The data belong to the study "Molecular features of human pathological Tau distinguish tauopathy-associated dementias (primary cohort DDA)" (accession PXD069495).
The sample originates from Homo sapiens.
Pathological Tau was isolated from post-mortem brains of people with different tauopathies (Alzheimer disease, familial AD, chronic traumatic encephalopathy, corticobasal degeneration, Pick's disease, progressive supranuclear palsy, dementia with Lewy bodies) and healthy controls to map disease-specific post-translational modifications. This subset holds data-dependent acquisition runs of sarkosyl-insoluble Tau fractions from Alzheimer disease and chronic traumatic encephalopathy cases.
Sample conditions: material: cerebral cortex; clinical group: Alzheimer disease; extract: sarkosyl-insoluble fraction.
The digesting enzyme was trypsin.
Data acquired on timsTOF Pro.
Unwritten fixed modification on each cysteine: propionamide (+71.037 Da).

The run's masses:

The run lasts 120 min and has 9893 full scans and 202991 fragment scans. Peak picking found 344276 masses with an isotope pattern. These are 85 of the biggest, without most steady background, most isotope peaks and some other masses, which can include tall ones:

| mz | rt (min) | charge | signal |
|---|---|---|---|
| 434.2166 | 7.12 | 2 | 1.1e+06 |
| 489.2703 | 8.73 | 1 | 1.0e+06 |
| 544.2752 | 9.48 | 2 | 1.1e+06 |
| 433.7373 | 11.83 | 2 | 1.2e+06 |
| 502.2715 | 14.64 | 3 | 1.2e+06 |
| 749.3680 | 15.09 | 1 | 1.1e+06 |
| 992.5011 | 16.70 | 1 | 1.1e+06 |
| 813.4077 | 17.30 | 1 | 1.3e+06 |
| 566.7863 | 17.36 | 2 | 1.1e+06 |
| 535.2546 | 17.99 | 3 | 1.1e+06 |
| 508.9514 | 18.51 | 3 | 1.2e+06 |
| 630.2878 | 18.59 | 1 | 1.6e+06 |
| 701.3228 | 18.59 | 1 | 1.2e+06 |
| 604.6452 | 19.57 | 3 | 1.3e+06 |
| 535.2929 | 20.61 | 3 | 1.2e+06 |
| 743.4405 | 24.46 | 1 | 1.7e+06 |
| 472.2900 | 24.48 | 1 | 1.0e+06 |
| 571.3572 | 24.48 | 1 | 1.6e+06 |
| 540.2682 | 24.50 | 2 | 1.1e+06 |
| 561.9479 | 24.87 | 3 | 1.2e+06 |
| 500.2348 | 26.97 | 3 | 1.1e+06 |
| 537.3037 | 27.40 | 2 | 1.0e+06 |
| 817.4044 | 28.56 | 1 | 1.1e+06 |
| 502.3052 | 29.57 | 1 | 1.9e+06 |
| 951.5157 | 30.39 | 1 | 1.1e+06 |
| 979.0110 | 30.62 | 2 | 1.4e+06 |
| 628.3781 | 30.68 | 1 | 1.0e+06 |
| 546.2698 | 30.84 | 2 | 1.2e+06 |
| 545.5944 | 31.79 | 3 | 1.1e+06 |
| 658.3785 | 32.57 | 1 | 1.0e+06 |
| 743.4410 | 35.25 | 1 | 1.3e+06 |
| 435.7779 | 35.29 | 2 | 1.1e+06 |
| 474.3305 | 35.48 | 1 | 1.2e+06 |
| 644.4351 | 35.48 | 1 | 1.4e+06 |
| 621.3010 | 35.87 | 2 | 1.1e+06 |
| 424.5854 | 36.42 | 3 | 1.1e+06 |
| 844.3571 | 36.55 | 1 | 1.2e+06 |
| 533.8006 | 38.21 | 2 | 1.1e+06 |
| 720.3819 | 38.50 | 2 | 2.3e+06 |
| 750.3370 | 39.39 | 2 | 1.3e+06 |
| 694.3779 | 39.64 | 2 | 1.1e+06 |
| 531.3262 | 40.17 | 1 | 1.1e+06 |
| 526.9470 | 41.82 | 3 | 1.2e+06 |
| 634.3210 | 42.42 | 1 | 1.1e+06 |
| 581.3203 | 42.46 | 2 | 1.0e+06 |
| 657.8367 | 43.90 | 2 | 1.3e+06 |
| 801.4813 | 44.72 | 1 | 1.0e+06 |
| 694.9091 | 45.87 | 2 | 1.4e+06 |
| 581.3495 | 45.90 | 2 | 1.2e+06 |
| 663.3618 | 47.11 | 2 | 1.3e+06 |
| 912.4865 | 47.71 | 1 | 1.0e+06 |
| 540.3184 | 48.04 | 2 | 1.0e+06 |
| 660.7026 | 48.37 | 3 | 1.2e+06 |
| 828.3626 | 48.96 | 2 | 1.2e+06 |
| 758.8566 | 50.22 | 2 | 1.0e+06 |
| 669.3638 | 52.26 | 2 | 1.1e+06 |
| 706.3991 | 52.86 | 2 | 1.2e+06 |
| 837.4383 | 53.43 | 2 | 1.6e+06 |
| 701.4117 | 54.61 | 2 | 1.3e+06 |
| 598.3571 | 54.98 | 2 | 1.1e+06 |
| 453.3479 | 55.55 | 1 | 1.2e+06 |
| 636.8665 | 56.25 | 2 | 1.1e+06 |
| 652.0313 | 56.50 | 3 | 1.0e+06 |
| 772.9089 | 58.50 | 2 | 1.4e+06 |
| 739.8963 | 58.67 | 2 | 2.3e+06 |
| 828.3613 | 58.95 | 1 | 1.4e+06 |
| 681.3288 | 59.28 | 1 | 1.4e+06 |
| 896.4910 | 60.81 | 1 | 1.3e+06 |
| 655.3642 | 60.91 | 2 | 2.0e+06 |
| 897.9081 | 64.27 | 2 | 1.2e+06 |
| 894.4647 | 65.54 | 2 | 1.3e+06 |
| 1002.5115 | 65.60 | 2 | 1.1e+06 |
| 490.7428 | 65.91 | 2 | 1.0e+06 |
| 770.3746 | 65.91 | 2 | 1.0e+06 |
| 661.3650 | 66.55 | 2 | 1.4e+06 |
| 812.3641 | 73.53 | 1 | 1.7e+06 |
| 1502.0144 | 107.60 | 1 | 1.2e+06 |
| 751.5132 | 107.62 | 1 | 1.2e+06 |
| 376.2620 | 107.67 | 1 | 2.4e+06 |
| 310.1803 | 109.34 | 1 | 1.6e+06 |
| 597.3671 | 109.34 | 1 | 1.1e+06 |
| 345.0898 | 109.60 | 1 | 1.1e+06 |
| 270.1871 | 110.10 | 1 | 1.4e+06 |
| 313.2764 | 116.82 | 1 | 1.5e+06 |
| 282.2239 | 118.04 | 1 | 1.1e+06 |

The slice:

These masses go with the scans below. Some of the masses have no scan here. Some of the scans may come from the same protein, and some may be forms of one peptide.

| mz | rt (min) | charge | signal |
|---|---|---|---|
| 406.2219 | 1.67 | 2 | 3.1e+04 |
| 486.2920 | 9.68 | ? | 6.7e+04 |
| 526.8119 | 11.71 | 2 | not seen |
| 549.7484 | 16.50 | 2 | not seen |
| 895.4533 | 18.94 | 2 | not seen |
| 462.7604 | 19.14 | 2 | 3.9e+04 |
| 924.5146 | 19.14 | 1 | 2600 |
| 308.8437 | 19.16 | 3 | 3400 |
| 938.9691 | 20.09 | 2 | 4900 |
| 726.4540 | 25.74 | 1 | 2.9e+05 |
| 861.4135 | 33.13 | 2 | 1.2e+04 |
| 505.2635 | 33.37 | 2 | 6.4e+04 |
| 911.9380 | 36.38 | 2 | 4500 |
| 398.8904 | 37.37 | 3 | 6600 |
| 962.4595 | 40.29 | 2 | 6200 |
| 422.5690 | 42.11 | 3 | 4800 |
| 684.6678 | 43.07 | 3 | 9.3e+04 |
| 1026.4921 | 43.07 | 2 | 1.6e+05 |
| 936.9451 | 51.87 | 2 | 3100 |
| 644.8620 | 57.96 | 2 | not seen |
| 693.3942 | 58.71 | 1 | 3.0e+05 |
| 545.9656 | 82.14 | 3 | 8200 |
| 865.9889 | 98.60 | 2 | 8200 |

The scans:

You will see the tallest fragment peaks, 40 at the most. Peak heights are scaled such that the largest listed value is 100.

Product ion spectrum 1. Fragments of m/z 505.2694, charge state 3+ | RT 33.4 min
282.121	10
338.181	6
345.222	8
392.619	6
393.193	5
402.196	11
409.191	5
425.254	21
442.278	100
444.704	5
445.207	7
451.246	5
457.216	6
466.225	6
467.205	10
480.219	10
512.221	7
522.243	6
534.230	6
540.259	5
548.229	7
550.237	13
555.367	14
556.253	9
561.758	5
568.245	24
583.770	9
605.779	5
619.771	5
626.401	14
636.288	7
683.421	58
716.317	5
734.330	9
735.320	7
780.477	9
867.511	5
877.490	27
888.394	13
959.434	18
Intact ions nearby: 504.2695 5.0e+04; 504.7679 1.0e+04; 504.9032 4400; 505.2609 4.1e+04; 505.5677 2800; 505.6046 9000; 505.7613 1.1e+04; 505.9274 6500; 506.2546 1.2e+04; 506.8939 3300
Fragment assignments: {"y3+ +LGR": 345.222, "y4+ +P": 442.278, "y5+ +L": 555.367, "y6+ +A": 626.401, "y7+ +G": 683.421, "y8+ +P": 780.477, "y9+ +S": 867.511, "b3+ +GSH": 282.121, "b5+ +GQ": 467.205, "b6+ +T[-18.0106]": 550.237, "b8+ +PS": 734.330, "b10+ +PG": 888.394, "b10++": 444.704, "b11+ +A": 959.434, "b11++": 480.219, "y4-NH3+": 425.254, "b8-H2O+": 716.317, "a6+": 522.243}
Candidate: GSHGQT[-18.0106]PSPGALPLGR
Match confidence: weak
Other candidates: GSHGQTPS[-18.0106]PGALPLGR, very weak
Protein: Synapsin-1 (SYN1, P17600), if the peptide is right

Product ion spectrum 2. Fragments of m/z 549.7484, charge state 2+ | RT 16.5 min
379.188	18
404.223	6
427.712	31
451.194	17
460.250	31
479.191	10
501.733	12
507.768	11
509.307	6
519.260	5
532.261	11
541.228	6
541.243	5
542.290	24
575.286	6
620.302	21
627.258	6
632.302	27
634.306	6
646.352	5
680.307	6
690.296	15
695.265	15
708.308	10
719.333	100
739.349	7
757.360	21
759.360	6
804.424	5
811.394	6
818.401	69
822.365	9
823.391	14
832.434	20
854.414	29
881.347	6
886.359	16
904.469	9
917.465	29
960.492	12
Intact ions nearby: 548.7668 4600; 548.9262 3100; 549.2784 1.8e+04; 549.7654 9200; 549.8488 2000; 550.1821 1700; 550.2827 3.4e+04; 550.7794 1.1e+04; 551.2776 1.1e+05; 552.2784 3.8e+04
Fragment assignments: {"y3+ +WAK": 404.223, "y4+ +D": 519.260, "y5+ +T": 620.302, "y6+ +H": 757.360, "y6++": 379.188, "y7+ +P": 854.414, "y7++": 427.712, "b4+": 479.191, "b6+ +TD": 695.265, "b7+ +W": 881.347, "y6-H2O+": 739.349, "a4+": 451.194, "precursor-NH3++": 541.228, "int(PHTDWA)": 708.308}
Candidate: DEPHTDWAK
Match confidence: very strong
Protein: Synapsin-1 (SYN1, P17600)

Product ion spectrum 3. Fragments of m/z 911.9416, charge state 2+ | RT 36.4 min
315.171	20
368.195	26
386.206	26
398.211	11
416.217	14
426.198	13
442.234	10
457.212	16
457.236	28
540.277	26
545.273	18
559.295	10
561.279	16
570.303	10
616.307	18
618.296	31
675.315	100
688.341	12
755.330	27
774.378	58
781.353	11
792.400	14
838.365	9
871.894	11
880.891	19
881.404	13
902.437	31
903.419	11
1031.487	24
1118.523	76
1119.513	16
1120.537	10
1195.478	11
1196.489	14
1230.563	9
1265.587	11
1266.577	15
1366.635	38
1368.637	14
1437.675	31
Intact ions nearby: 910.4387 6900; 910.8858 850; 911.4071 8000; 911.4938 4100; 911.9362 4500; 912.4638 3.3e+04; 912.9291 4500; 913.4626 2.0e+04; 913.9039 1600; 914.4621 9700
Fragment assignments: {"y7+": 561.279, "y8+ +G": 618.296, "y9+ +G": 675.315, "y10+ +V": 774.378, "y11+ +Q": 902.437, "y12+ +E": 1031.487, "y13+ +S": 1118.523, "y14+ +F": 1265.587, "y15+ +T": 1366.635, "y16+ +A": 1437.675, "b4+": 315.171, "b5+ +A": 386.206, "b6+ +A": 457.236, "b9+ +TFS": 792.400, "b5-H2O+": 368.195, "b7-H2O+": 540.277, "precursor-NH3++": 903.419}
Candidate: TAAAAATFSEQVGGGSGGAGR
Match confidence: very strong
Protein: Synapsin-1 (SYN1, P17600)

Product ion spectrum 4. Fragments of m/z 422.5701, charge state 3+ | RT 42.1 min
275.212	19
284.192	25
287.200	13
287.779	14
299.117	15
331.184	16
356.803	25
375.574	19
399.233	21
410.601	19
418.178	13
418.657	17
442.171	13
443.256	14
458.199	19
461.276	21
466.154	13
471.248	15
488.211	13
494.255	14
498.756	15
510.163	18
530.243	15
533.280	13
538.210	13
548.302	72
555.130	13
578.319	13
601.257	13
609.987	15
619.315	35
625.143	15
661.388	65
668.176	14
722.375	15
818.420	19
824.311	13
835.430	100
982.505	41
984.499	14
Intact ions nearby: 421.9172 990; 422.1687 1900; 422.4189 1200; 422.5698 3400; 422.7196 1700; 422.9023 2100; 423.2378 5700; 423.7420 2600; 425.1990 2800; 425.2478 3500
Fragment assignments: {"y2+ +KK": 275.212, "y4+ +AD": 461.276, "y5+ +S": 548.302, "y6+ +L": 661.388, "y7+ +C": 835.430, "y8+ +F": 982.505, "b3+ +AVI": 284.192, "y4-H2O+": 443.256, "y7-NH3+": 818.420}
Candidate: AVIFCLSADKK
Match confidence: very strong
Protein: Destrin (DSTN, P60981)

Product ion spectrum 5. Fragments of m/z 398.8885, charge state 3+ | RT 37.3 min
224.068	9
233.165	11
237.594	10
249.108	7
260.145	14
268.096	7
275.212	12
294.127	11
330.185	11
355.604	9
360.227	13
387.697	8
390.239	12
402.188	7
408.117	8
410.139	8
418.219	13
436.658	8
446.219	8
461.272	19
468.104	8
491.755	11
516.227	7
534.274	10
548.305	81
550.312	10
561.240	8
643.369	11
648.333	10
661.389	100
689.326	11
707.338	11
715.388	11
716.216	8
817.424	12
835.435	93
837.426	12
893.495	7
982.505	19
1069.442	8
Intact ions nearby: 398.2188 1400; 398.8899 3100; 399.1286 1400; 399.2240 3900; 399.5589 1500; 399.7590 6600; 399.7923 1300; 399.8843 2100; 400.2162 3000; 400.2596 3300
Compared with scan 4, the neutral mass is about 71.04 Da lighter. The peaks in common include that scan's y2+, y4+, y5+, y6+, y7+ and y8+.
Fragment assignments: {"y2+ +KK": 275.212, "y3+ +D": 390.239, "y4+ +A": 461.272, "y5+ +S": 548.305, "y6+ +L": 661.389, "y7+ +C": 835.435, "y7++": 418.219, "y8+ +F": 982.505, "y8++": 491.755, "b3+ +VIF": 360.227, "b4+ +C": 534.274, "y7-H2O+": 817.424}
Candidate: VIFCLSADKK
Match confidence: very strong
Protein: Destrin (DSTN, P60981)

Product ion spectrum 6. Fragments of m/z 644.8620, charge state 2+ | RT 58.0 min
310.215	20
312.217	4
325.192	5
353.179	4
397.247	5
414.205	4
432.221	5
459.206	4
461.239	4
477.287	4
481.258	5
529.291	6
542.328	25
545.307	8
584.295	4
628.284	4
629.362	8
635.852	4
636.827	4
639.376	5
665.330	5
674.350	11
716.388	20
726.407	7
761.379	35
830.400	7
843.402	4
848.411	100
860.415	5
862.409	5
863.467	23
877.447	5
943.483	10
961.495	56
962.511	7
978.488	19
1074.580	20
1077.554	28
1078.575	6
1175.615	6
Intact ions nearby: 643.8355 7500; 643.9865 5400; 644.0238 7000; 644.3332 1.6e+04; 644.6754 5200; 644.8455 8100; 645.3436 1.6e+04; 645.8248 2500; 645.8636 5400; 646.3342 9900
Fragment assignments: {"y3+ +EQR": 432.221, "y4+ +L": 545.307, "y5+ +E": 674.350, "y6+ +S": 761.379, "y7+ +S": 848.411, "y8+ +L": 961.495, "y9+ +L": 1074.580, "y7-H2O+": 830.400, "y8-H2O+": 943.483, "b3-H2O+": 310.215, "b7-H2O+": 726.407, "precursor-H2O++": 635.852, "int(SELE)": 459.206}
Candidate: LTLLSSELEQR
Match confidence: very strong
Protein: Coiled-coil domain-containing protein 92 (CCDC92, Q53HC0)
Further peaks fit a co-eluting peptide: VIVDFSSPNIAK, 2+, precursor 645.36. Ions: y5+ 542.328, y6+ 629.362, y8+ 863.467, y9+ 978.488, y10+ 1077.554

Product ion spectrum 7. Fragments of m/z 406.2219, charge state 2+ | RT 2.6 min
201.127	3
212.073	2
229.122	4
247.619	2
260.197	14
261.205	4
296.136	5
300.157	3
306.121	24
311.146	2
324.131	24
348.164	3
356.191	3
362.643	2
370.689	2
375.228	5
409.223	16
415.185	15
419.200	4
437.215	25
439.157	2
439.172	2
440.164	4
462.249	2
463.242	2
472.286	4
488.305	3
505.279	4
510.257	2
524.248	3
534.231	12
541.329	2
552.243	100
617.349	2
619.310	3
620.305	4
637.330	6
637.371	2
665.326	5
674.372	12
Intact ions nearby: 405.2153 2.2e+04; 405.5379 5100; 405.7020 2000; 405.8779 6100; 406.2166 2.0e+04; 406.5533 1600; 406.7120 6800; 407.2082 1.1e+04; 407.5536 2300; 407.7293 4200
Fragment assignments: {"y2+ +IK": 260.197, "y3+ +D": 375.228, "y4+ +I": 488.305, "y5+ +E": 617.349, "y6+ +G": 674.372, "b3+ +HGE": 324.131, "b4+ +I": 437.215, "b5+ +D": 552.243, "b6+ +I": 665.326, "b3-H2O+": 306.121, "b4-H2O+": 419.200, "b5-H2O+": 534.231, "a3+": 296.136, "a4+": 409.223, "a5+": 524.248, "a6+": 637.330, "int(GEI)": 300.157, "int(GEID)": 415.185}
Candidate: HGEIDIK
Match confidence: very strong
Protein: Synapsin-1 (SYN1, P17600)

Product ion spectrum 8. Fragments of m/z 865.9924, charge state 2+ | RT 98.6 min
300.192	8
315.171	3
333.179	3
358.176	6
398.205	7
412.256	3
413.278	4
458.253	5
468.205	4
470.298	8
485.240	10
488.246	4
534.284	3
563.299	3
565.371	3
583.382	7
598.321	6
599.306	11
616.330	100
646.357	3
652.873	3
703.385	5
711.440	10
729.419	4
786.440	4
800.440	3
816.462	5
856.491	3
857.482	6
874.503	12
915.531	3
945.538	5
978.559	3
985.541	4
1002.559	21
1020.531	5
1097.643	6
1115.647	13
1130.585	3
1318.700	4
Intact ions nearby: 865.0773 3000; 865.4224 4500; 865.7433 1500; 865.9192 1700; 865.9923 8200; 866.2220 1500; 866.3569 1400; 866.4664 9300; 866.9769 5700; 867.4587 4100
Fragment assignments: {"y3+ +NSL": 333.179, "y6+ +PSV": 616.330, "y7+ +I": 729.419, "y8+ +G": 786.440, "y9+ +A": 857.482, "y10+ +Y": 1020.531, "y13+ +GLQ": 1318.700, "b3+ +SLV": 300.192, "b4+ +I": 413.278, "b5+ +G": 470.298, "b6+ +L": 583.382, "b7+ +Q": 711.440, "b8+ +Y": 874.503, "b9+ +A": 945.538, "b10+ +G": 1002.559, "b11+ +I": 1115.647, "y3-H2O+": 315.171, "y6-H2O+": 598.321, "y6-NH3+": 599.306, "y11-H2O+": 1130.585, "b6-H2O+": 565.371, "b8-H2O+": 856.491, "b10-NH3+": 985.541, "b11-H2O+": 1097.643, "int(PSVN)": 398.205, "int(IGLQ)": 412.256}
Candidate: SLVIGLQYAGIPSVNSL
Match confidence: very strong
Protein: Synapsin-1 (SYN1, P17600)

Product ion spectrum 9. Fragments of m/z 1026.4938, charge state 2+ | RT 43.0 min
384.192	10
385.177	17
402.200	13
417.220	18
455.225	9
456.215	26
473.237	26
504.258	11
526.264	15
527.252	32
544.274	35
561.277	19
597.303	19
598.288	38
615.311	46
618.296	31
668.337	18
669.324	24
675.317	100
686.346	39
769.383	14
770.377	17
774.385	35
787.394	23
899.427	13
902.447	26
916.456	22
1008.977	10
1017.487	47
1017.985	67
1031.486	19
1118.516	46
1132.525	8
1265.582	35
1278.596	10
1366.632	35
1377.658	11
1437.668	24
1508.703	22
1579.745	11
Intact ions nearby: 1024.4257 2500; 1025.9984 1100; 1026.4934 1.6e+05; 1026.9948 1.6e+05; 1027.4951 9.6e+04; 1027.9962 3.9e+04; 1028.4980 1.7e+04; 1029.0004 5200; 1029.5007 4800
Against scan 3, the neutral mass is about 229.10 Da heavier. The peaks in common include scan 3's y9+, y10+, y11+, y12+, y13+, y14+, y15+ and y16+. Moved by the same mass: that scan's b4+ to 544.274 (b6+ here), b5+ to 615.311 (b7+ here), b6+ to 686.346 (b8+ here).
Fragment assignments: {"y5+": 417.220, "y6+ +S": 504.258, "y7+ +G": 561.277, "y8+ +G": 618.296, "y9+ +G": 675.317, "y10+ +V": 774.385, "y11+ +Q": 902.447, "y12+ +E": 1031.486, "y13+ +S": 1118.516, "y14+ +F": 1265.582, "y15+ +T": 1366.632, "y16+ +A": 1437.668, "y17+ +A": 1508.703, "y18+ +A": 1579.745, "b4+": 402.200, "b5+ +A": 473.237, "b6+ +A": 544.274, "b7+ +A": 615.311, "b8+ +A": 686.346, "b9+ +T": 787.394, "b13+": 1278.596, "b14+ +V": 1377.658, "b4-H2O+": 384.192, "b4-NH3+": 385.177, "b5-H2O+": 455.225, "b5-NH3+": 456.215, "b6-H2O+": 526.264, "b6-NH3+": 527.252, "b7-H2O+": 597.303, "b7-NH3+": 598.288, "b8-H2O+": 668.337, "b8-NH3+": 669.324, "b9-H2O+": 769.383, "b9-NH3+": 770.377, "b10-H2O+": 916.456, "b12-H2O+": 1132.525, "precursor-H2O++": 1017.487, "precursor-NH3++": 1017.985}
Candidate: QTTAAAAATFSEQVGGGSGGAGR
Match confidence: very strong
Protein: Synapsin-1 (SYN1, P17600)

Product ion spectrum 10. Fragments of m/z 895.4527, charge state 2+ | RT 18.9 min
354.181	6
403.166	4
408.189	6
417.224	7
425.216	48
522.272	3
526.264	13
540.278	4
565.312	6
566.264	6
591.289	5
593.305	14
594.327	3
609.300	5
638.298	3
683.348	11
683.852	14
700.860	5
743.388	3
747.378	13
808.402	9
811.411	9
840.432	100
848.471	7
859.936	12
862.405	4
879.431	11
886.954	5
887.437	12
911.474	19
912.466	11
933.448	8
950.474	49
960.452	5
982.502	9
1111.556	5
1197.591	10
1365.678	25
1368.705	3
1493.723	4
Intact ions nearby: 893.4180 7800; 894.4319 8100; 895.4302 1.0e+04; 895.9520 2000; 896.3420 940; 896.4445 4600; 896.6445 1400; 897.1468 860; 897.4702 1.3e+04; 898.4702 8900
Fragment assignments: {"y4+": 417.224, "y7+ +PTQ": 743.388, "y8+ +P": 840.432, "y9+ +A": 911.474, "y10+ +A": 982.502, "y12+ +SQ": 1197.591, "y14+ +PA": 1365.678, "y14++": 683.348, "y15+ +Q": 1493.723, "y15++": 747.378, "y16++ +Q": 811.411, "y17++ +P": 859.936, "b4+": 425.216, "b5+ +P": 522.272, "b6+ +A": 593.305, "b8+ +SQ": 808.402, "b9+ +A": 879.431, "b10+ +A": 950.474, "b4-NH3+": 408.189, "b9-NH3+": 862.405, "b10-NH3+": 933.448, "a6+": 565.312, "precursor-NH3++": 886.954, "int(PQQ)": 354.181, "int(PASQAA)": 526.264, "int(PQQPAS)": 609.300, "y14++ isotope": 683.852}
Candidate: APQQPASQAAPPTQGQGR
Match confidence: very strong
Protein: Synapsin-1 (SYN1, P17600)

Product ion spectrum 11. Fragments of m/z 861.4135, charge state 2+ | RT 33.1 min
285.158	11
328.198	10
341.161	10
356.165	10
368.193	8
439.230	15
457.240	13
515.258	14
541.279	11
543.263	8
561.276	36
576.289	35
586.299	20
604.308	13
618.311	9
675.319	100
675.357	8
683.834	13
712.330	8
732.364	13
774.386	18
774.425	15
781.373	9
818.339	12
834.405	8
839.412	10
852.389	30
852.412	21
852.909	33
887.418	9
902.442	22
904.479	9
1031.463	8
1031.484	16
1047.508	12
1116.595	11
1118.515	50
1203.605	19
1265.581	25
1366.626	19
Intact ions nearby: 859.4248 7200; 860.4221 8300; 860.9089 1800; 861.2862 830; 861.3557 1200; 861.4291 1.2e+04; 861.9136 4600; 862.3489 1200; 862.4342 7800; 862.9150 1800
Compared with scan 3, this peptide measures about 101.06 Da lighter. Shared peaks include that scan's y7+, y9+, y10+, y11+, y12+, y13+, y14+ and y15+. Moved by the same mass: that scan's b5+ to 285.158 (b4+ here).
Fragment assignments: {"y7+": 561.276, "y9+ +GG": 675.319, "y10+ +V": 774.386, "y11+ +Q": 902.442, "y12+ +E": 1031.484, "y13+ +S": 1118.515, "y14+ +F": 1265.581, "y15+ +T": 1366.626, "b4+": 285.158, "b6+ +AT": 457.240, "b7+ +F": 604.308, "b11+": 1047.508, "y7-H2O+": 543.263, "y18-H2O++": 781.373, "b6-H2O+": 439.230, "b7-H2O+": 586.299, "precursor-H2O++": 852.412, "precursor-NH3++": 852.909}
Candidate: AAAAATFSEQVGGGSGGAGR
Match confidence: strong
Protein: Synapsin-1 (SYN1, P17600)

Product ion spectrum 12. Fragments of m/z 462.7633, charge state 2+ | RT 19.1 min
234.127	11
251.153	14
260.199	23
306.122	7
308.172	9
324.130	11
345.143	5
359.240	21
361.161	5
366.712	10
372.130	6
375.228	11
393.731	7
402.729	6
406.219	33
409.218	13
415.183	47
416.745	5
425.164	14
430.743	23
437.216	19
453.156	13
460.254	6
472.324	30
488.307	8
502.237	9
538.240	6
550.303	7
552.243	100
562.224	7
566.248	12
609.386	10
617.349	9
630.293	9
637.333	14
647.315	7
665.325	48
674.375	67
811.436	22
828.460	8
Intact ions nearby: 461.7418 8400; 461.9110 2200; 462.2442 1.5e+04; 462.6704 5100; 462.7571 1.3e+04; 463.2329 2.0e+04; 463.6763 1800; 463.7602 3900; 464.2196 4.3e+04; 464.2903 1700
Relative to scan 7, this peptide measures about 113.08 Da heavier. Recurring here: that scan's y2+, y3+, y4+, y5+ and y6+. Shifted by that mass: scan 7's b3+ to 437.216 (b4+ here), b4+ to 550.303 (b5+ here), b5+ to 665.325 (b6+ here).
Fragment assignments: {"y2+ +IK": 260.199, "y3+ +D": 375.228, "y4+ +I": 488.307, "y5+ +E": 617.349, "y6+ +G": 674.375, "y7+ +H": 811.436, "y7++": 406.219, "b2+ +IH": 251.153, "b3+ +G": 308.172, "b4+ +E": 437.216, "b5+ +I": 550.303, "b6+ +D": 665.325, "b6-H2O+": 647.315, "a4+": 409.218, "a6+": 637.333, "int(HGE-H2O)": 306.122, "int(HGE)": 324.130, "int(GEID)": 415.183}
Candidate: IHGEIDIK
Match confidence: very strong
Protein: Synapsin-1 (SYN1, P17600)

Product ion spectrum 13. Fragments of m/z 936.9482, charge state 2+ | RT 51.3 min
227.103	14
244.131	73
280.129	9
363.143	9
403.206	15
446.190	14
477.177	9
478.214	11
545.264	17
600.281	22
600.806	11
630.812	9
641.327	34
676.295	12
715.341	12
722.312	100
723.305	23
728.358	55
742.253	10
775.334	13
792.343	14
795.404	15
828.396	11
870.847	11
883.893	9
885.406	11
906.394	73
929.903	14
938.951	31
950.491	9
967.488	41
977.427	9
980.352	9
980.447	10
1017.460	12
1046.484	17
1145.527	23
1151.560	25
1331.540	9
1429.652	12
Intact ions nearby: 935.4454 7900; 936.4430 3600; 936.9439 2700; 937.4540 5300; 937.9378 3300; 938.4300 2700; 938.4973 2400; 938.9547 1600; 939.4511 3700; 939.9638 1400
Fragment assignments: {"y3+ +GGF": 280.129, "y9+": 722.312, "y11+ +PS": 906.394, "y12+ +A": 977.427, "y14+ +PA": 1145.527, "b8+": 641.327, "b9+ +S": 728.358, "b12+ +PAA": 967.488, "b14+ +PS": 1151.560, "int(SGV)": 244.131}
Candidate: SSGVAPAASPAAPSPGSSGGGGF
Match confidence: strong
Protein: Synapsin-1 (SYN1, P17600)

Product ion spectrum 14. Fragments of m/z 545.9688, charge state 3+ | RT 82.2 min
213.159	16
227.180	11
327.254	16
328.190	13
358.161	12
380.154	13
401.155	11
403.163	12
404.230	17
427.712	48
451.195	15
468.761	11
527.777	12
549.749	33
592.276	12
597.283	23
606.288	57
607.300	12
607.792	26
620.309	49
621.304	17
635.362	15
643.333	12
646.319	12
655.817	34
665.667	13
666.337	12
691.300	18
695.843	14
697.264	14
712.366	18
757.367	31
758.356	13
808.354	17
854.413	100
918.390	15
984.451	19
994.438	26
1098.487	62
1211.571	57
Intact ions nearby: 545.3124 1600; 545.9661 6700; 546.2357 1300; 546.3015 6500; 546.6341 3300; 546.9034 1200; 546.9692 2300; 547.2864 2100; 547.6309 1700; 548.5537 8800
Compared with scan 2, this peptide measures about 537.40 Da heavier. Recurring here: scan 2's y3+, y5+, y6+, y7+ and y7++.
Fragment assignments: {"y3+ +WAK": 404.230, "y5+ +TD": 620.309, "y6+ +H": 757.367, "y7+ +P": 854.413, "y7++": 427.712, "y9+ +DE": 1098.487, "y9++": 549.749, "y10+ +I": 1211.571, "y10++": 606.288, "y11++ +V": 655.817, "y12++ +L": 712.366, "b2+ +VL": 213.159, "y10-H2O++": 597.283, "int(VID)": 328.190, "int(IDE)": 358.161, "int(TDW)": 403.163, "int(PHTD)": 451.195}
Candidate: VLLVIDEPHTDWAK
Match confidence: very strong
Protein: Synapsin-1 (SYN1, P17600)

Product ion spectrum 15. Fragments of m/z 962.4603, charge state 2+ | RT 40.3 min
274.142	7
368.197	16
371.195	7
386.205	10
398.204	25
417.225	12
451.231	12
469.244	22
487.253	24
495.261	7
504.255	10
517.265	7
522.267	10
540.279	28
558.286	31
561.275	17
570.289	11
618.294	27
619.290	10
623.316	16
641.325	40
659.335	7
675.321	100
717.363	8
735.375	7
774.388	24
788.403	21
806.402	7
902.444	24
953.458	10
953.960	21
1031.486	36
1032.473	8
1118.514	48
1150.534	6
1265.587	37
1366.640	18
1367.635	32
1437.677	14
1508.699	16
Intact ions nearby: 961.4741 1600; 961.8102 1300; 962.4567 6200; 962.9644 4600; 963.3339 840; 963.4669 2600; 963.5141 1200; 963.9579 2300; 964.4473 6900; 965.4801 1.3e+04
Relative to scan 3, the neutral mass is about 101.04 Da heavier. Recurring here: that scan's y9+, y10+, y11+, y12+, y13+, y14+, y15+ and y16+. Shifted by that mass: that scan's b5+ to 487.253 (b6+ here), b6+ to 558.286 (b7+ here).
Fragment assignments: {"y5+": 417.225, "y6+ +S": 504.255, "y7+ +G": 561.275, "y8+ +G": 618.294, "y9+ +G": 675.321, "y10+ +V": 774.388, "y11+ +Q": 902.444, "y12+ +E": 1031.486, "y13+ +S": 1118.514, "y14+ +F": 1265.587, "y15+ +T": 1366.640, "y16+ +A": 1437.677, "y17+ +A": 1508.699, "b3+ +TTA": 274.142, "b6+ +AAA": 487.253, "b7+ +A": 558.286, "b8+ +T": 659.335, "b9+ +F": 806.402, "b12+ +SEQ": 1150.534, "b5-H2O+": 398.204, "b6-H2O+": 469.244, "b7-H2O+": 540.279, "b8-H2O+": 641.325, "b9-H2O+": 788.403, "precursor-H2O++": 953.458, "precursor-NH3++": 953.960}
Candidate: TTAAAAATFSEQVGGGSGGAGR
Match confidence: very strong
Protein: Synapsin-1 (SYN1, P17600)

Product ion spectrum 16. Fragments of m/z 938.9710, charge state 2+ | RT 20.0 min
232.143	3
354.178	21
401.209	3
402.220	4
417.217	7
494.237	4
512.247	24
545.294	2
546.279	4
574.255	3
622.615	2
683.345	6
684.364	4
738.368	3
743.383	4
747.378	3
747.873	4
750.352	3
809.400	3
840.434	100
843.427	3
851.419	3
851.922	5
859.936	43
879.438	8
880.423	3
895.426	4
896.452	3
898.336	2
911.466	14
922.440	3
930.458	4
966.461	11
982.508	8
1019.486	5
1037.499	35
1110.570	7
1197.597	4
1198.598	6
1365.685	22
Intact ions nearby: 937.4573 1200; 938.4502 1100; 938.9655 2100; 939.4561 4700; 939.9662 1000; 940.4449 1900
Against scan 10, the neutral mass is about 87.04 Da heavier. The peaks in common include scan 10's y8+, y9+, y10+, y12+, y14+, y14++, y15++ and y17++. Moved by the same mass: that scan's b4+ to 512.247 (b5+ here), b8+ to 895.426 (b9+ here), b9+ to 966.461 (b10+ here), b10+ to 1037.499 (b11+ here).
Fragment assignments: {"y2+ +GR": 232.143, "y4+ +GQ": 417.217, "y7+ +PTQ": 743.383, "y8+ +P": 840.434, "y9+ +A": 911.466, "y10+ +A": 982.508, "y11+ +Q": 1110.570, "y12+ +S": 1197.597, "y14+ +PA": 1365.685, "y14++": 683.345, "y15++ +Q": 747.378, "y17++ +PQ": 859.936, "b5+": 512.247, "b9+": 895.426, "b10+ +A": 966.461, "b11+ +A": 1037.499, "y15-H2O++": 738.368, "y17-NH3++": 851.419, "b5-H2O+": 494.237, "b8-NH3+": 750.352, "b11-H2O+": 1019.486, "precursor-NH3++": 930.458, "int(PQQ)": 354.178, "y17-NH3++ isotope": 851.922, "y12+ isotope": 1198.598}
Candidate: SAPQQPASQAAPPTQGQGR
Match confidence: very strong
Protein: Synapsin-1 (SYN1, P17600)

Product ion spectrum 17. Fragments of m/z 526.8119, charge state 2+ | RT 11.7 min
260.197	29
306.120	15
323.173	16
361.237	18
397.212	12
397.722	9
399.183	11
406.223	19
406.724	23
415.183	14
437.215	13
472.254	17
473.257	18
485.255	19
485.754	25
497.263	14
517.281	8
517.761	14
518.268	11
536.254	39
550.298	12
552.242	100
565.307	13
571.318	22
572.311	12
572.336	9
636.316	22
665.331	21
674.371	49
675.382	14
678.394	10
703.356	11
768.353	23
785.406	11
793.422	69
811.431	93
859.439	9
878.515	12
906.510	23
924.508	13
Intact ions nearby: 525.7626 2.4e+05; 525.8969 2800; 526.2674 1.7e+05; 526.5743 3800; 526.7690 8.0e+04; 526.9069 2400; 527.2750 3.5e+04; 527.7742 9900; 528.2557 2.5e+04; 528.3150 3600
Compared with scan 12, the neutral mass is about 128.10 Da heavier. The peaks in common include that scan's y2+, y6+, y7+ and y7++. Shifted by that mass: scan 12's b4+ to 565.307 (b5+ here), b5+ to 678.394 (b6+ here), b6+ to 793.422 (b7+ here).
Fragment assignments: {"y2+ +IK": 260.197, "y6+": 674.371, "y7+ +H": 811.431, "y7++": 406.223, "y8+ +I": 924.508, "b5+": 565.307, "b6+ +I": 678.394, "b7+ +D": 793.422, "b7++": 397.212, "b8+ +I": 906.510, "b3-H2O+": 361.237, "a8+": 878.515, "int(GEID)": 415.183, "int(IHGE)": 437.215}
Candidate: KIHGEIDIK
Match confidence: very strong
Protein: Synapsin-1 (SYN1, P17600)

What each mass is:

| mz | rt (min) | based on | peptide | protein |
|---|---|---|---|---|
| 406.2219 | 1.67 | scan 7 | HGEIDIK | SYN1 |
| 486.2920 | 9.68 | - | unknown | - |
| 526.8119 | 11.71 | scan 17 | KIHGEIDIK | SYN1 |
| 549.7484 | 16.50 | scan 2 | DEPHTDWAK | SYN1 |
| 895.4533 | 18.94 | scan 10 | APQQPASQAAPPTQGQGR | SYN1 |
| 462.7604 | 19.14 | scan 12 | IHGEIDIK | SYN1 |
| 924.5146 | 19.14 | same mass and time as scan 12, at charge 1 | IHGEIDIK | SYN1 |
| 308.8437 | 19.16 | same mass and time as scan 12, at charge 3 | IHGEIDIK | SYN1 |
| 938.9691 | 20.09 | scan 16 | SAPQQPASQAAPPTQGQGR | SYN1 |
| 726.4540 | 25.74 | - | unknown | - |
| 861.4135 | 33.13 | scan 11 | AAAAATFSEQVGGGSGGAGR | SYN1 |
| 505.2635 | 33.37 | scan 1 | GSHGQT[-18.0106]PSPGALPLGR (only a guess) | SYN1, if the peptide is right |
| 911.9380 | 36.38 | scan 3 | TAAAAATFSEQVGGGSGGAGR | SYN1 |
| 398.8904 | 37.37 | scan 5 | VIFCLSADKK | DSTN |
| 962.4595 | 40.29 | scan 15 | TTAAAAATFSEQVGGGSGGAGR | SYN1 |
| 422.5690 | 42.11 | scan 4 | AVIFCLSADKK | DSTN |
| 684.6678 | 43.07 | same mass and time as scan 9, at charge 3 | QTTAAAAATFSEQVGGGSGGAGR | SYN1 |
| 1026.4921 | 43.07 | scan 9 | QTTAAAAATFSEQVGGGSGGAGR | SYN1 |
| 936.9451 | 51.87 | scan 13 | SSGVAPAASPAAPSPGSSGGGGF | SYN1 |
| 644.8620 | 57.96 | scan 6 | LTLLSSELEQR | CCDC92 |
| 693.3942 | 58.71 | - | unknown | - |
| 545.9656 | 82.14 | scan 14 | VLLVIDEPHTDWAK | SYN1 |
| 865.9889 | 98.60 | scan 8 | SLVIGLQYAGIPSVNSL | SYN1 |

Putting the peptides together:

- Scans 2, 3, 7, 8, 9, 10, 11, 12, 13, 14, 15, 16 and 17: 13 peptides of Synapsin-1 (SYN1, P17600). These scans cover residues 54-76, 86-108, 115-128, 134-142, 200-216 and 513-531 of its 705 residues. Scan 1 may belong here too.
- Scans 4 and 5: 2 peptides of Destrin (DSTN, P60981). These scans cover residues 35-45 of its 165 residues.